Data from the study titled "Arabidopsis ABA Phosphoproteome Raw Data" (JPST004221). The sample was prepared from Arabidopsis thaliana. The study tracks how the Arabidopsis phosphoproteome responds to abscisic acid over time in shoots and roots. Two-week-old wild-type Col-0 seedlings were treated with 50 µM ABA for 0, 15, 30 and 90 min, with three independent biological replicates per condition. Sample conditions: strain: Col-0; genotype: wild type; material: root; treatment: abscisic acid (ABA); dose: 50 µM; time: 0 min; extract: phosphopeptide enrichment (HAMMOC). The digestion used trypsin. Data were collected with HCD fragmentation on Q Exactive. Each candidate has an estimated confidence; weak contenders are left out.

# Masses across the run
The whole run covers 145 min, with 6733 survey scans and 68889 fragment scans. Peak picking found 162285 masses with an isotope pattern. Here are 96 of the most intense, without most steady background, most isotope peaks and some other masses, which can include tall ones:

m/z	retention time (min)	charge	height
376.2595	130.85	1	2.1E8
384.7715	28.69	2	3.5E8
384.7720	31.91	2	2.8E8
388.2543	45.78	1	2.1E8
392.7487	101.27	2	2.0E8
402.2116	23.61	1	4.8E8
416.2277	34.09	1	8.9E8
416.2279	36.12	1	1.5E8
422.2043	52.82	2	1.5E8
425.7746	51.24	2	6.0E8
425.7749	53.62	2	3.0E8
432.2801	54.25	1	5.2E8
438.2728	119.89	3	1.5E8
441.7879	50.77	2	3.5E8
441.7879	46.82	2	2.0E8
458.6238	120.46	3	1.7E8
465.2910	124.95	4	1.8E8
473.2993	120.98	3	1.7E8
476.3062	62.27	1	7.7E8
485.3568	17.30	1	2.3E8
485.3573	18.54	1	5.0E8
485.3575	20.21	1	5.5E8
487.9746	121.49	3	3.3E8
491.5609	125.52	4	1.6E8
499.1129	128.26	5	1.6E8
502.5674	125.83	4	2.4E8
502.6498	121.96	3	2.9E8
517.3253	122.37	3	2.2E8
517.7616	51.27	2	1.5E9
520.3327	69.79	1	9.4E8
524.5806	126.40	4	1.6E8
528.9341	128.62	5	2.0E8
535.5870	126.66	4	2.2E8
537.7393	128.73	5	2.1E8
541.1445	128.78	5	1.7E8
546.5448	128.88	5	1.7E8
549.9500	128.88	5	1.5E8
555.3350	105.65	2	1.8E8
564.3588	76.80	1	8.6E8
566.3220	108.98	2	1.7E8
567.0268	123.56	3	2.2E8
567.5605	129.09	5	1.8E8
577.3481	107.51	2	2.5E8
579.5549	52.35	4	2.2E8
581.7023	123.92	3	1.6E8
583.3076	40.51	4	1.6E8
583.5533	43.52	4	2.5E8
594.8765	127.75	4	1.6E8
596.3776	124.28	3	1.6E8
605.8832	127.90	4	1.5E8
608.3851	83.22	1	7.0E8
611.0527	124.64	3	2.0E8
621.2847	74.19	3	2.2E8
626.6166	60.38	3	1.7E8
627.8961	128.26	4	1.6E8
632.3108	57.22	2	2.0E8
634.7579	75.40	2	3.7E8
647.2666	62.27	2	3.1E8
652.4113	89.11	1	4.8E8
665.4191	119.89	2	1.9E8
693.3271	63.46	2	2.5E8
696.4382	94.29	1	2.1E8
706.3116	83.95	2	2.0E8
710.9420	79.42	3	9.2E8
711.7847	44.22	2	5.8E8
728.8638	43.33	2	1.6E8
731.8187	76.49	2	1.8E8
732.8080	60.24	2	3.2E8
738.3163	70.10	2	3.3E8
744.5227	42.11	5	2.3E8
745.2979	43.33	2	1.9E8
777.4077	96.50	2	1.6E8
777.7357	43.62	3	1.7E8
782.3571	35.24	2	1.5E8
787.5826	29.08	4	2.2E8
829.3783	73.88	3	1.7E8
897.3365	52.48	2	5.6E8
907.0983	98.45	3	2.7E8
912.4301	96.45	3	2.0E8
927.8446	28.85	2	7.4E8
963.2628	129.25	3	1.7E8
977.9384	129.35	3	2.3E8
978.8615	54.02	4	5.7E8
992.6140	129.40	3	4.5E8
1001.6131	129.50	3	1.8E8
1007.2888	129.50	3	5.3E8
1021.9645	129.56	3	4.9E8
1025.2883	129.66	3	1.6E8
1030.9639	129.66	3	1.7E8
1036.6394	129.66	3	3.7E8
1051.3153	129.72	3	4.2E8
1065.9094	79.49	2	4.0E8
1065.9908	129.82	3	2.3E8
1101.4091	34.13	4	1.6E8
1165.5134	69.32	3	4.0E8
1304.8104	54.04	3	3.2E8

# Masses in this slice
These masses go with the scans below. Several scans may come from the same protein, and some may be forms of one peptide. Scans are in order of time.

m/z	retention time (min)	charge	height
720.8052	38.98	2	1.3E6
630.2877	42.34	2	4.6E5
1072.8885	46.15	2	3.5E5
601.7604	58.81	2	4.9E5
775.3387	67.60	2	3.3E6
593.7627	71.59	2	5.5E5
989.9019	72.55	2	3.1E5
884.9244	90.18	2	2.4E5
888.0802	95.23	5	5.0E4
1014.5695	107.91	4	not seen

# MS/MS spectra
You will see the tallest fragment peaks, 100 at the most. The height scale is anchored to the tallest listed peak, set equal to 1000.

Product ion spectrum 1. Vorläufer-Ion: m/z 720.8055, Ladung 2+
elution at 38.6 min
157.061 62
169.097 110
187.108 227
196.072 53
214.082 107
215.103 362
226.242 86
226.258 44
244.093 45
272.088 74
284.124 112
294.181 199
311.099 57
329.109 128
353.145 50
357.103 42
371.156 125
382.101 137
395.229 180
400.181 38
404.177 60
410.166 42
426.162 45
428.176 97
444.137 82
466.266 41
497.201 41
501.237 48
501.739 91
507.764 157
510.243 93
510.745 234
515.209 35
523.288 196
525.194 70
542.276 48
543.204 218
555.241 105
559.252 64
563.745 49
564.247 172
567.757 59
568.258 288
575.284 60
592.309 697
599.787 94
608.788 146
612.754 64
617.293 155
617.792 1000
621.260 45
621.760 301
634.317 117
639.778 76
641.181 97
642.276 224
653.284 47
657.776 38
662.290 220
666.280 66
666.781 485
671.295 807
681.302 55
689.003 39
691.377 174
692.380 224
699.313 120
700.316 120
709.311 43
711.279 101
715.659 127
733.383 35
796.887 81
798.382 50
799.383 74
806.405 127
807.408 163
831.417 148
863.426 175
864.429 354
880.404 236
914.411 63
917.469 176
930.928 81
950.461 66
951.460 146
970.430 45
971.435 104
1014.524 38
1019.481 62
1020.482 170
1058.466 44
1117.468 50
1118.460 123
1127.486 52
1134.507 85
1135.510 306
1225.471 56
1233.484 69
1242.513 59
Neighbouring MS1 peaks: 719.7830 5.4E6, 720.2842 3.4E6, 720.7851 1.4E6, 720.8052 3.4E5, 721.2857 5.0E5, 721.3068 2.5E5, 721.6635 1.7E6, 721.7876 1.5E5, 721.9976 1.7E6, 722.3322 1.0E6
Top hit: GSDS(ph)PPSVSGESVR
Posterior probability: 90%
Fragment ions:
  634.317 y6+
  733.383 y7+
  917.469 y9+
  1014.524 y10+
  507.764 y10++
  617.293 y6-NH3+
  542.276 y11-H3PO4++
  599.787 y12-H3PO4++
  639.778 y12-H2O++
  329.109 b4-H3PO4+
  426.162 b5-H3PO4+
  709.311 b8-H3PO4+

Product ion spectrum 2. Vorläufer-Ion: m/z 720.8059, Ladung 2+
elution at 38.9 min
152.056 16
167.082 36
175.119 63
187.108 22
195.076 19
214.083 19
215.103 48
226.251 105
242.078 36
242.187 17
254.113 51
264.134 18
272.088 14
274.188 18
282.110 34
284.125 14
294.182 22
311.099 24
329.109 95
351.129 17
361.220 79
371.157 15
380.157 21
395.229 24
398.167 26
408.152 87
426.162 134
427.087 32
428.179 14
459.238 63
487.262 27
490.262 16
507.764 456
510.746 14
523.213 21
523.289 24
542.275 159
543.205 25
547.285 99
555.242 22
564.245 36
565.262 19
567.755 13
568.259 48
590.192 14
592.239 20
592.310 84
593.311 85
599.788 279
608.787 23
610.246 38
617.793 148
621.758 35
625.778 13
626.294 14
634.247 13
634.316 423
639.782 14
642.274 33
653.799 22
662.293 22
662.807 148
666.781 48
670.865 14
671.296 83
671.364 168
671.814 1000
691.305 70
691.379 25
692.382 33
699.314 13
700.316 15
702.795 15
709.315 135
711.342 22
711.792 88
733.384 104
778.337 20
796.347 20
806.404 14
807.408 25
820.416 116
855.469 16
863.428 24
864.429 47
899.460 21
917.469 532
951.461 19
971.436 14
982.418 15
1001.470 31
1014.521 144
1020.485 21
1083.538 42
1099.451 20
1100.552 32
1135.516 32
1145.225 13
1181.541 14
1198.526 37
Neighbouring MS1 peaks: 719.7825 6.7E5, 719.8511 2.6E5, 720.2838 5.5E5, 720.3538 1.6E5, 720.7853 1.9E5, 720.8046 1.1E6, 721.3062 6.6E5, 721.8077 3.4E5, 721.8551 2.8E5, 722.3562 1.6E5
Same precursor as scan 1 and at about the same time. The peaks in common include that scan's y6+, y7+, y9+, y10+ and y10++.
Top hit: GSDS(ph)PPSVSGESVR
Posterior probability: 99%
Fragment ions:
  175.119 y1+
  274.188 y2+
  361.220 y3+
  490.262 y4+
  547.285 y5+
  634.316 y6+
  733.384 y7+
  820.416 y8+
  917.469 y9+
  459.238 y9++
  1014.521 y10+
  507.764 y10++
  427.087 b4+
  899.460 y9-H2O+
  1083.538 y11-H3PO4+
  542.275 y11-H3PO4++
  599.788 y12-H3PO4++
  242.078 b3-H2O+
  329.109 b4-H3PO4+
  426.162 b5-H3PO4+
  523.213 b6-H3PO4+
  610.246 b7-H3PO4+
  709.315 b8-H3PO4+
  796.347 b9-H3PO4+
  982.418 b11-H3PO4+
  671.814 precursor-H3PO4++
  711.792 precursor-H2O++
  187.108 SV internal

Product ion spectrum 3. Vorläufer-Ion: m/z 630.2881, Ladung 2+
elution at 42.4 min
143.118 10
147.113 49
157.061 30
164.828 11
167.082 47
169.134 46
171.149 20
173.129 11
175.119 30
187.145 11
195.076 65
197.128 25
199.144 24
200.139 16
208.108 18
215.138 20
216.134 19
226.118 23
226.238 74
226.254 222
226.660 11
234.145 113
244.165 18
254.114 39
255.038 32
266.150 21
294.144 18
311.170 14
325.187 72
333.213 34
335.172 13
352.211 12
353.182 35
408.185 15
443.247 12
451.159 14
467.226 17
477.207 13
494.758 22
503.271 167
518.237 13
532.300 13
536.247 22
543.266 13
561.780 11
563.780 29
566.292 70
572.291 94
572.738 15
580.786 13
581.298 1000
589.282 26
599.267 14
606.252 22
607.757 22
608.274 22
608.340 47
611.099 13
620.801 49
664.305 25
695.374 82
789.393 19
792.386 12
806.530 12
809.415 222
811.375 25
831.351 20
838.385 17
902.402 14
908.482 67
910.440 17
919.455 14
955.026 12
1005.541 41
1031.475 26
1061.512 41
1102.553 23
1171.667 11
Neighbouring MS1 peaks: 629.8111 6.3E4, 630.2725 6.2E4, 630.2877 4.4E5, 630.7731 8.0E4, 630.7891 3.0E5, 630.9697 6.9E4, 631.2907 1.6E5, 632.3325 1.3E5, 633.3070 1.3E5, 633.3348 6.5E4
Top hit: SS(ph)PVNSGAFVSK
Posterior probability: 75%
Not ruled out: S(ph)SPVNSGAFVSK 25%
The site of the modification is ambiguous.
Fragment ions under the best match:
  147.113 y1+
  234.145 y2+
  333.213 y3+
  608.340 y6+
  695.374 y7+
  809.415 y8+
  908.482 y9+
  1005.541 y10+
  503.271 y10++
  255.038 b2+
  451.159 b4+
  216.134 y2-H2O+
  792.386 y8-NH3+
  494.758 y10-NH3++
  157.061 b2-H3PO4+
  254.114 b3-H3PO4+
  353.182 b4-H3PO4+
  467.226 b5-H3PO4+
  581.298 precursor-H3PO4++
  169.134 PV-CO internal
  197.128 PV internal
  311.170 PVN internal

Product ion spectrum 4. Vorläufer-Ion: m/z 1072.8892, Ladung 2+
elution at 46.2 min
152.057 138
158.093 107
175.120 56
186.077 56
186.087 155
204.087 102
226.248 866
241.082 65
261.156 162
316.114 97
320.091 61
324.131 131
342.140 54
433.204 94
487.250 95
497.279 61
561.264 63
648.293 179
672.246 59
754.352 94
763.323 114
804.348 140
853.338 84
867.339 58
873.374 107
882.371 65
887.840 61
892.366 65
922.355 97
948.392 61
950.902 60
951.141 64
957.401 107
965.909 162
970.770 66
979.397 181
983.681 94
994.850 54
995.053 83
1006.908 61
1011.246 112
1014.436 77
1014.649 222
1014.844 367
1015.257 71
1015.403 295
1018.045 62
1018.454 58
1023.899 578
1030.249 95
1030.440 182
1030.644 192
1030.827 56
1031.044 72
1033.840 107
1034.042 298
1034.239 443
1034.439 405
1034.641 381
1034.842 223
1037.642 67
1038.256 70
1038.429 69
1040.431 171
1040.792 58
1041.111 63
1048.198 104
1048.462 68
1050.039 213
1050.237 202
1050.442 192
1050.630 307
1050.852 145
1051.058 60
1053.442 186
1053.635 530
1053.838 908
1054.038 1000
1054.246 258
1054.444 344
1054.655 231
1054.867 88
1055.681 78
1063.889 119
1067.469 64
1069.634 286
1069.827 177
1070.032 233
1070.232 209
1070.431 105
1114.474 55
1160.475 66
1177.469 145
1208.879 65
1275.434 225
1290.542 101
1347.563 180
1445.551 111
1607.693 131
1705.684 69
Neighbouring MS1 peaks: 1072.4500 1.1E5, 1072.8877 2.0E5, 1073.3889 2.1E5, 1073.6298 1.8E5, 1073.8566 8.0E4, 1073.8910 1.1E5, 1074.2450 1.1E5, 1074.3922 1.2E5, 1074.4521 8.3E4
Top hit: NASS(ph)PYGLS(ph)ESEDSGAGDNK
Posterior probability: 90%
Not ruled out: NAS(ph)SPYGLS(ph)ESEDSGAGDNK 5%
The site of the modification is ambiguous.
Fragment ions under the best match:
  261.156 y2+
  433.204 y4+
  561.264 y6+
  648.293 y7+
  763.323 y8+
  892.366 y9+
  979.397 y10+
  1275.434 y12+
  1445.551 y14+
  853.338 y16++
  186.087 b2+
  1177.469 y12-H3PO4+
  1290.542 y13-H3PO4+
  1347.563 y14-H3PO4+
  1607.693 y16-H3PO4+
  804.348 y16-H3PO4++
  887.840 y17-H3PO4++
  342.140 b4-H3PO4+
  158.093 a2+
  1023.899 precursor-H3PO4++
  1063.889 precursor-H2O++

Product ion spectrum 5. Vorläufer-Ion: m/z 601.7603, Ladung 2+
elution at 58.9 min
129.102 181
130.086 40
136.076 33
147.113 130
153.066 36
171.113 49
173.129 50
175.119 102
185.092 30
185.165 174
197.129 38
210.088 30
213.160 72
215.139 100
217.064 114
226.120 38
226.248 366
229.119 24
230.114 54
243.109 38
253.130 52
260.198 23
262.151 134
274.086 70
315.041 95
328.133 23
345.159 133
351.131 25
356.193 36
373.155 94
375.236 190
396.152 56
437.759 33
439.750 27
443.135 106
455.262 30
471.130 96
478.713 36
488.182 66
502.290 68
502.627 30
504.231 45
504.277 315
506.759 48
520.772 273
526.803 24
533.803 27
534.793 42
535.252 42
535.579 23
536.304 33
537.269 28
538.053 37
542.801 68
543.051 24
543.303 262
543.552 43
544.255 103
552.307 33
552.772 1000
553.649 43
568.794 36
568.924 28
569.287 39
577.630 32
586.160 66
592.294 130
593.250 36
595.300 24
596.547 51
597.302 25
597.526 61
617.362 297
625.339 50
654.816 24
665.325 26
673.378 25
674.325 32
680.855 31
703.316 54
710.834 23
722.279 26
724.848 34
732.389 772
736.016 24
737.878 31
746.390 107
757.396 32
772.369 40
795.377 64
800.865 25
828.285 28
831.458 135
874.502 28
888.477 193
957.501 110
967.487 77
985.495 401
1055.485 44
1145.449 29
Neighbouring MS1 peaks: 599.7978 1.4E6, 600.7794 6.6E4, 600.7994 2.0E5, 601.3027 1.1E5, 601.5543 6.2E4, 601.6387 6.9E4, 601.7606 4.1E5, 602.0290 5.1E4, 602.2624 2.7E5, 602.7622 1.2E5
Top hit: M(ox)S(ph)GVDLELSR
Posterior probability: 99%
Fragment ions:
  175.119 y1+
  262.151 y2+
  375.236 y3+
  504.277 y4+
  617.362 y5+
  732.389 y6+
  831.458 y7+
  888.477 y8+
  1055.485 y9+
  315.041 b2+
  471.130 b4+
  586.160 b5+
  828.285 b7+
  957.501 y9-H3PO4+
  217.064 b2-H3PO4+
  274.086 b3-H3PO4+
  373.155 b4-H3PO4+
  488.182 b5-H3PO4+
  443.135 a4+
  552.772 precursor-H3PO4++
  593.250 precursor-NH3++
  229.119 DL internal

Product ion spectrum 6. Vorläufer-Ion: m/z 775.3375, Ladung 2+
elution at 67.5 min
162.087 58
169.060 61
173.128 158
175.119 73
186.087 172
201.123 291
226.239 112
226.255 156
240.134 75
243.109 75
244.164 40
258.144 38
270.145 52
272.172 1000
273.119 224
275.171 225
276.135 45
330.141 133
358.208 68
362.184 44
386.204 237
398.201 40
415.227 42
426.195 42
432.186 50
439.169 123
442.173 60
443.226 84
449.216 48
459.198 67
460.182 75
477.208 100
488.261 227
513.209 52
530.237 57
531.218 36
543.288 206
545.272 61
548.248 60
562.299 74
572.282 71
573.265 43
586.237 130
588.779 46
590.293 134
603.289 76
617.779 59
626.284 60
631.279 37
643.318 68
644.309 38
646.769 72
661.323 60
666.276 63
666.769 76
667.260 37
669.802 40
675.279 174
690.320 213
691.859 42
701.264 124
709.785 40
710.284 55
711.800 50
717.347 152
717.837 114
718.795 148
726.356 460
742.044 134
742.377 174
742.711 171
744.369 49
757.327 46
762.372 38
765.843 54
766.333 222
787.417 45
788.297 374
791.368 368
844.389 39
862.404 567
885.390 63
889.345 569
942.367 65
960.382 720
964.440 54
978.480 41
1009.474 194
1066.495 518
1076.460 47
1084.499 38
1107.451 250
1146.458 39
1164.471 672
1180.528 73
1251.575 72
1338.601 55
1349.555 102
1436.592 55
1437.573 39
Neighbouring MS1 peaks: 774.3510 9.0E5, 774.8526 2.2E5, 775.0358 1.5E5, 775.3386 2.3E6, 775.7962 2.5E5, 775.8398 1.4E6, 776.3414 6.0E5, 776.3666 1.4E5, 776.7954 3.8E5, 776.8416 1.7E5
Top hit: ISGQGFATSDFS(ph)PR
Posterior probability: 99%
Fragment ions:
  175.119 y1+
  272.172 y2+
  439.169 y3+
  586.237 y4+
  701.264 y5+
  788.297 y6+
  889.345 y7+
  960.382 y8+
  1107.451 y9+
  1164.471 y10+
  646.769 y11++
  1349.555 y12+
  675.279 y12++
  1436.592 y13+
  718.795 y13++
  201.123 b2+
  258.144 b3+
  386.204 b4+
  443.226 b5+
  590.293 b6+
  762.372 b8+
  964.440 b10+
  488.261 y4-H3PO4+
  603.289 y5-H3PO4+
  690.320 y6-H3PO4+
  791.368 y7-H3PO4+
  862.404 y8-H3PO4+
  942.367 y8-H2O+
  1009.474 y9-H3PO4+
  1066.495 y10-H3PO4+
  1146.458 y10-H2O+
  1251.575 y12-H3PO4+
  666.276 y12-H2O++
  666.769 y12-NH3++
  1338.601 y13-H3PO4+
  669.802 y13-H3PO4++
  709.785 y13-H2O++
  710.284 y13-NH3++
  240.134 b3-H2O+
  426.195 b5-NH3+
  572.282 b6-H2O+
  573.265 b6-NH3+
  643.318 b7-H2O+
  644.309 b7-NH3+
  744.369 b8-H2O+
  1180.528 b12-H3PO4+
  173.128 a2+
  358.208 a4+
  415.227 a5+
  562.299 a6+
  726.356 precursor-H3PO4++
  766.333 precursor-H2O++
  186.087 GQ internal
  243.109 GQG internal
  273.119 SGQ internal
  276.135 GFA internal
  330.141 SGQG internal

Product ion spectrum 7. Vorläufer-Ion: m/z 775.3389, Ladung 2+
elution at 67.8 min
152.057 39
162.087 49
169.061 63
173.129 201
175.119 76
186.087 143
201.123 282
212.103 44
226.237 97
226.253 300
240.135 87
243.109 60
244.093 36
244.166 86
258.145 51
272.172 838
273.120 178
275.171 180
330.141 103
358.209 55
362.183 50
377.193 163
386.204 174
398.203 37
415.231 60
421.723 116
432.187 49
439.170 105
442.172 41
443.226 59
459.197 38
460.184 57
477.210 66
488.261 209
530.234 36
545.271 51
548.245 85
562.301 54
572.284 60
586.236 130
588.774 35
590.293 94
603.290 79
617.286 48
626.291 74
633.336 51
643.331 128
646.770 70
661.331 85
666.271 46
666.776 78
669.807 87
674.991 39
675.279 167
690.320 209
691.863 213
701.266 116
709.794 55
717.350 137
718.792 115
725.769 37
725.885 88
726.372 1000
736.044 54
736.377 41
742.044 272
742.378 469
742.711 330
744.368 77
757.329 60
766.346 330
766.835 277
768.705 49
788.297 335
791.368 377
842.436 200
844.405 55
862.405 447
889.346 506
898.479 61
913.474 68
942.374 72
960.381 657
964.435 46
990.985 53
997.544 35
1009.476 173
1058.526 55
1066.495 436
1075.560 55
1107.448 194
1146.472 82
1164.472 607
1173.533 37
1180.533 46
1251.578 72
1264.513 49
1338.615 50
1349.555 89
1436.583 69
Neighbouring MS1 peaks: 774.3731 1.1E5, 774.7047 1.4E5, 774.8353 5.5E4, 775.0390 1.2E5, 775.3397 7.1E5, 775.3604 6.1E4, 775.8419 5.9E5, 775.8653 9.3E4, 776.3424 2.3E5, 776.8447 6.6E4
The same precursor as scan 6 and at about the same time. Shared peaks include that scan's y8+, y9+, y10+, y11++, y12+, y12++, y13+ and y13++.
Top hit: ISGQGFATSDFS(ph)PR
Posterior probability: 99%
Fragment ions:
  175.119 y1+
  272.172 y2+
  439.170 y3+
  586.236 y4+
  701.266 y5+
  788.297 y6+
  889.346 y7+
  960.381 y8+
  1107.448 y9+
  1164.472 y10+
  646.770 y11++
  1349.555 y12+
  675.279 y12++
  1436.583 y13+
  718.792 y13++
  201.123 b2+
  258.145 b3+
  386.204 b4+
  443.226 b5+
  590.293 b6+
  661.331 b7+
  964.435 b10+
  488.261 y4-H3PO4+
  603.290 y5-H3PO4+
  690.320 y6-H3PO4+
  791.368 y7-H3PO4+
  862.405 y8-H3PO4+
  942.374 y8-H2O+
  1009.476 y9-H3PO4+
  1066.495 y10-H3PO4+
  1146.472 y10-H2O+
  1251.578 y12-H3PO4+
  626.291 y12-H3PO4++
  666.271 y12-H2O++
  1338.615 y13-H3PO4+
  669.807 y13-H3PO4++
  709.794 y13-H2O++
  240.135 b3-H2O+
  572.284 b6-H2O+
  744.368 b8-H2O+
  1180.533 b12-H3PO4+
  173.129 a2+
  358.209 a4+
  415.231 a5+
  562.301 a6+
  633.336 a7+
  186.087 GQ internal
  243.109 GQG internal
  273.120 SGQ internal
  330.141 SGQG internal

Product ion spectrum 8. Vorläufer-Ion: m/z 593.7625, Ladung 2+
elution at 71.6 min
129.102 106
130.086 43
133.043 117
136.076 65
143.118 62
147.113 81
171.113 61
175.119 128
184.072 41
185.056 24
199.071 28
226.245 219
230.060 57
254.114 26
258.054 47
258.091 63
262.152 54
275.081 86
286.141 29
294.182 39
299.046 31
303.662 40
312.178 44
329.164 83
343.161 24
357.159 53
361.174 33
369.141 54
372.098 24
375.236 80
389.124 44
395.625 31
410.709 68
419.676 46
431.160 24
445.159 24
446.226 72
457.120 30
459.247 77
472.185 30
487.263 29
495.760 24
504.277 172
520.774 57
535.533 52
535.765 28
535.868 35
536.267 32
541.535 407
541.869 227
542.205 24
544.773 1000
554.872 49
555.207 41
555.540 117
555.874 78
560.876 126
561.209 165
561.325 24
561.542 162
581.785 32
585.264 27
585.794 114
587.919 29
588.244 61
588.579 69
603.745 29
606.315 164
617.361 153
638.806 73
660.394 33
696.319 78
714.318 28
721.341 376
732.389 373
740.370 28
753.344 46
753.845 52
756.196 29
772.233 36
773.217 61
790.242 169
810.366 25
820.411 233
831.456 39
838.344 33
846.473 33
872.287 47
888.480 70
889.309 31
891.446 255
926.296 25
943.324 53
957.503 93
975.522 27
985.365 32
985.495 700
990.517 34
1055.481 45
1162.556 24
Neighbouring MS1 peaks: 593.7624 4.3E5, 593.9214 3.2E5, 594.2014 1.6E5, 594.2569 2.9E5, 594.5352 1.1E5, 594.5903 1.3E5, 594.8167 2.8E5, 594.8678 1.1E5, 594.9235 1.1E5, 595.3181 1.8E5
Relative to scan 5, this peptide measures about 16.00 Da lighter. Shared peaks include that scan's y2+, y3+, y4+, y5+, y6+, y7+, y8+ and y9+. Moved by the same mass: that scan's b2+ to 299.046.
Top hit: MS(ph)GVDLELSR
Posterior probability: 99%
Fragment ions:
  175.119 y1+
  262.152 y2+
  375.236 y3+
  504.277 y4+
  617.361 y5+
  732.389 y6+
  831.456 y7+
  888.480 y8+
  1055.481 y9+
  299.046 b2+
  957.503 y9-H3PO4+
  258.091 b3-H3PO4+
  357.159 b4-H3PO4+
  472.185 b5-H3PO4+
  714.318 b7-H3PO4+
  544.773 precursor-H3PO4++
Probably co-isolated: C(cam)NNDNGDVAVDFFHR/3 at m/z 593.92, with b2+ 275.081, y2+ 312.178, b3+ 389.124, y3+ 459.247, y4+ 606.315, y5+ 721.341, b7+ 790.242, y6+ 820.411, b8+ 889.309, y7+ 891.446, y8+ 990.517

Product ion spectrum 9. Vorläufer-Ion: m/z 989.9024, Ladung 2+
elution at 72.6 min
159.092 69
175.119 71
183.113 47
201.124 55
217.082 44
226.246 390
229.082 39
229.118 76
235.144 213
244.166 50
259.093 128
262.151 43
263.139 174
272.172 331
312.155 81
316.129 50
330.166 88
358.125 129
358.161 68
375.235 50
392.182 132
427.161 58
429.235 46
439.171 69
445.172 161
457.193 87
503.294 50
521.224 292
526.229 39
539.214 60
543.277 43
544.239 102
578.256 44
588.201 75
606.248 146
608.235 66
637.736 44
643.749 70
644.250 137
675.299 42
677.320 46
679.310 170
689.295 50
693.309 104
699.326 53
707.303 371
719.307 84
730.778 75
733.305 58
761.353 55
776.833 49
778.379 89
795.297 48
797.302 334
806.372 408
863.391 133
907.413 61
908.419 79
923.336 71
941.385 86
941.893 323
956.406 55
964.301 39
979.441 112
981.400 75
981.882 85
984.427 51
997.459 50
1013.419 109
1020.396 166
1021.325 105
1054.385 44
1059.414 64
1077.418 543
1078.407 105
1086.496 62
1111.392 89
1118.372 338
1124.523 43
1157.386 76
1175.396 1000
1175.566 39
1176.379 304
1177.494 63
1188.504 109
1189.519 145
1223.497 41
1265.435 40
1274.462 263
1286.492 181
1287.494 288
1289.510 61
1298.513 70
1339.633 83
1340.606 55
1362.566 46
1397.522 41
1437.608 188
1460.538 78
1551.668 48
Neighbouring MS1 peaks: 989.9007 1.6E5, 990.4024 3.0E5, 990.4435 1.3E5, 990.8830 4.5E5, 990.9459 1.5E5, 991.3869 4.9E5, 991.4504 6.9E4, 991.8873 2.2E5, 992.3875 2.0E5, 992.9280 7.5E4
Top hit: LDTSFEPDS(ph)PC(cam)M(ox)GALSR
Posterior probability: 90%
Fragment ions:
  175.119 y1+
  262.151 y2+
  375.235 y3+
  503.294 y5+
  907.413 y8+
  1286.492 y11+
  643.749 y11++
  229.118 b2+
  330.166 b3+
  693.309 b6+
  1188.504 y11-H3PO4+
  1397.522 y12-H2O+
  1551.668 y14-H3PO4+
  312.155 b3-H2O+
  675.299 b6-H2O+
  1054.385 b9-H2O+
  201.124 a2+

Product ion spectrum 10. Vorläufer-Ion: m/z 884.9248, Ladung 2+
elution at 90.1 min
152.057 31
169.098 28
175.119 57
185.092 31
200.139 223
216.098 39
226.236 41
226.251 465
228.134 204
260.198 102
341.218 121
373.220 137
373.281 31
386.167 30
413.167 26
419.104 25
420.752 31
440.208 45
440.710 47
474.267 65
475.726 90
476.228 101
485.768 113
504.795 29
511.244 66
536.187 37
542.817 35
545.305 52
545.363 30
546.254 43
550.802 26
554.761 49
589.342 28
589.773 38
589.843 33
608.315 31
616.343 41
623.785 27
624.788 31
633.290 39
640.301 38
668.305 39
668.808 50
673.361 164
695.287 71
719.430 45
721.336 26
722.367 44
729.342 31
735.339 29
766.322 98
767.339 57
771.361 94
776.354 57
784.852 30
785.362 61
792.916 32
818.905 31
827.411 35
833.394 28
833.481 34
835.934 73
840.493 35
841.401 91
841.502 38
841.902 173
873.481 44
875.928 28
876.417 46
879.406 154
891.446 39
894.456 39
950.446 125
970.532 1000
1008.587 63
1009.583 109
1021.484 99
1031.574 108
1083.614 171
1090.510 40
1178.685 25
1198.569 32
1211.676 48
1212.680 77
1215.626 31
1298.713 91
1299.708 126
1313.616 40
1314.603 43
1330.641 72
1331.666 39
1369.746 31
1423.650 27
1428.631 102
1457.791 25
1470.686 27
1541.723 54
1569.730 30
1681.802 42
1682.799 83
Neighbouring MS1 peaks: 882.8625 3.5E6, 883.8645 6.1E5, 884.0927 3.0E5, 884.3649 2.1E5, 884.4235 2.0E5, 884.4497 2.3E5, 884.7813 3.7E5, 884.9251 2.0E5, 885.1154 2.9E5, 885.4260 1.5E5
Top hit: NLLDDS(ph)PTNSSTAILK
Posterior probability: 99%
Fragment ions:
  260.198 y2+
  373.281 y3+
  545.363 y5+
  719.430 y7+
  833.481 y8+
  1031.574 y10+
  1198.569 y11+
  1313.616 y12+
  1428.631 y13+
  1541.723 y14+
  771.361 y14++
  228.134 b2+
  341.218 b3+
  550.802 y11-H3PO4++
  1215.626 y12-H3PO4+
  608.315 y12-H3PO4++
  1330.641 y13-H3PO4+
  722.367 y14-H3PO4++
  818.905 y15-H2O++
  640.301 b6-H3PO4+
  200.139 a2+
  835.934 precursor-H3PO4++
  875.928 precursor-H2O++
  876.417 precursor-NH3++

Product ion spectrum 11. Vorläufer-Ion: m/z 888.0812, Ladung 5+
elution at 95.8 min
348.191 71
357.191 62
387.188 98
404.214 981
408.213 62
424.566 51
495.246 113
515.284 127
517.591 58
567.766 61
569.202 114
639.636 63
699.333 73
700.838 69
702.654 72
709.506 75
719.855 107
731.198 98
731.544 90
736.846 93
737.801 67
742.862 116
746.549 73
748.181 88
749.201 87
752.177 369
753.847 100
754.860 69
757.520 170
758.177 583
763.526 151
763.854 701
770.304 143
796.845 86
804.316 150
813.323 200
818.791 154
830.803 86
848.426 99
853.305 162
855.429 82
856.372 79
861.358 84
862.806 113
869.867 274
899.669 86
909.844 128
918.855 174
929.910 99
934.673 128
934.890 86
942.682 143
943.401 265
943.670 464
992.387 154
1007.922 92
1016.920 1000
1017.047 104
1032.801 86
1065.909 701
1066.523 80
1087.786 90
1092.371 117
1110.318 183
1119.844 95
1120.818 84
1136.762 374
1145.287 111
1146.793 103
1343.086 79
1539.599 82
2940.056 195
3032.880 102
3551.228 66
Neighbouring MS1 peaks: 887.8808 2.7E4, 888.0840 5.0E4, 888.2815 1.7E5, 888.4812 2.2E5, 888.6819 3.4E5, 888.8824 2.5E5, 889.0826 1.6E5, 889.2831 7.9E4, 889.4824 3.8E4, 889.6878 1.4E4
Top hit: no confident match

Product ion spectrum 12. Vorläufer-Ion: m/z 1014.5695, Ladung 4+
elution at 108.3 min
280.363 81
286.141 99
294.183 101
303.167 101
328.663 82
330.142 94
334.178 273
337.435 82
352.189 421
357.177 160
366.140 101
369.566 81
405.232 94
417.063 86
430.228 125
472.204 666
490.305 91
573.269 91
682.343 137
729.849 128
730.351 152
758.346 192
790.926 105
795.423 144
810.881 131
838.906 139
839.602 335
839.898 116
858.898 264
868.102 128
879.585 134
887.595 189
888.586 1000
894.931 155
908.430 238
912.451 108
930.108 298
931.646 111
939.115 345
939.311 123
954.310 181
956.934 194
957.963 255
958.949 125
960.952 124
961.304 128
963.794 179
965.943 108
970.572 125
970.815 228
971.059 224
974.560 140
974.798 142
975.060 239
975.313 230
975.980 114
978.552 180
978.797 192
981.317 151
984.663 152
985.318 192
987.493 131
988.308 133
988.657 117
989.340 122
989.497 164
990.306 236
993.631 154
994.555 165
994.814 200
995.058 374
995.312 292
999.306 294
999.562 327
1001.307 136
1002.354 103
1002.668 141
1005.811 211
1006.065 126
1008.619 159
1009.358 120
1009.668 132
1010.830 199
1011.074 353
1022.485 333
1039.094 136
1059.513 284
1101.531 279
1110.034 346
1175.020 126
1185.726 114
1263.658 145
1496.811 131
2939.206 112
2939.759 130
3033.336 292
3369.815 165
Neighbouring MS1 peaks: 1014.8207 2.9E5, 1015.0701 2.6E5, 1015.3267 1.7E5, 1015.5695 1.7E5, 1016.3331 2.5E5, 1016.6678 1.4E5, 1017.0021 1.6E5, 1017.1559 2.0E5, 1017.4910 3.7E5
Top hit: no peptide assigned

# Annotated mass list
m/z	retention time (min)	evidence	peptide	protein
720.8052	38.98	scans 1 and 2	GSDS(ph)PPSVSGESVR	Uncharacterized protein (Q9FMQ6)
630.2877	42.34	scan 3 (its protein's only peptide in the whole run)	SS(ph)PVNSGAFVSK (site uncertain)	OSCA1.4 (rests on one peptide)
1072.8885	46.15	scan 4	NASS(ph)PYGLS(ph)ESEDSGAGDNK (site uncertain)	Uncharacterized protein (Q9FMQ6)
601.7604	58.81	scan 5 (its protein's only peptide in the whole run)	M(ox)S(ph)GVDLELSR	SNF4 (rests on one peptide)
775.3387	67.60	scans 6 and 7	ISGQGFATSDFS(ph)PR	Uncharacterized protein (Q9FMQ6)
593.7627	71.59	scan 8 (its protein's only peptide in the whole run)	MS(ph)GVDLELSR	SNF4 (rests on one peptide)
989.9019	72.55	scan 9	LDTSFEPDS(ph)PC(cam)M(ox)GALSR	Uncharacterized protein (Q9FMQ6)
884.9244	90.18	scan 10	NLLDDS(ph)PTNSSTAILK	Uncharacterized protein (Q9FMQ6)
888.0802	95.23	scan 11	unlabelled	-
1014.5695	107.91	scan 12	unlabelled	-

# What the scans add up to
- Scans 1, 2, 4, 6, 7, 9 and 10: 5 peptides of Uncharacterized protein (Q9FMQ6). These scans cover residues 215-228, 300-316, 344-359, 426-439 and 464-483 of its 1180 residues.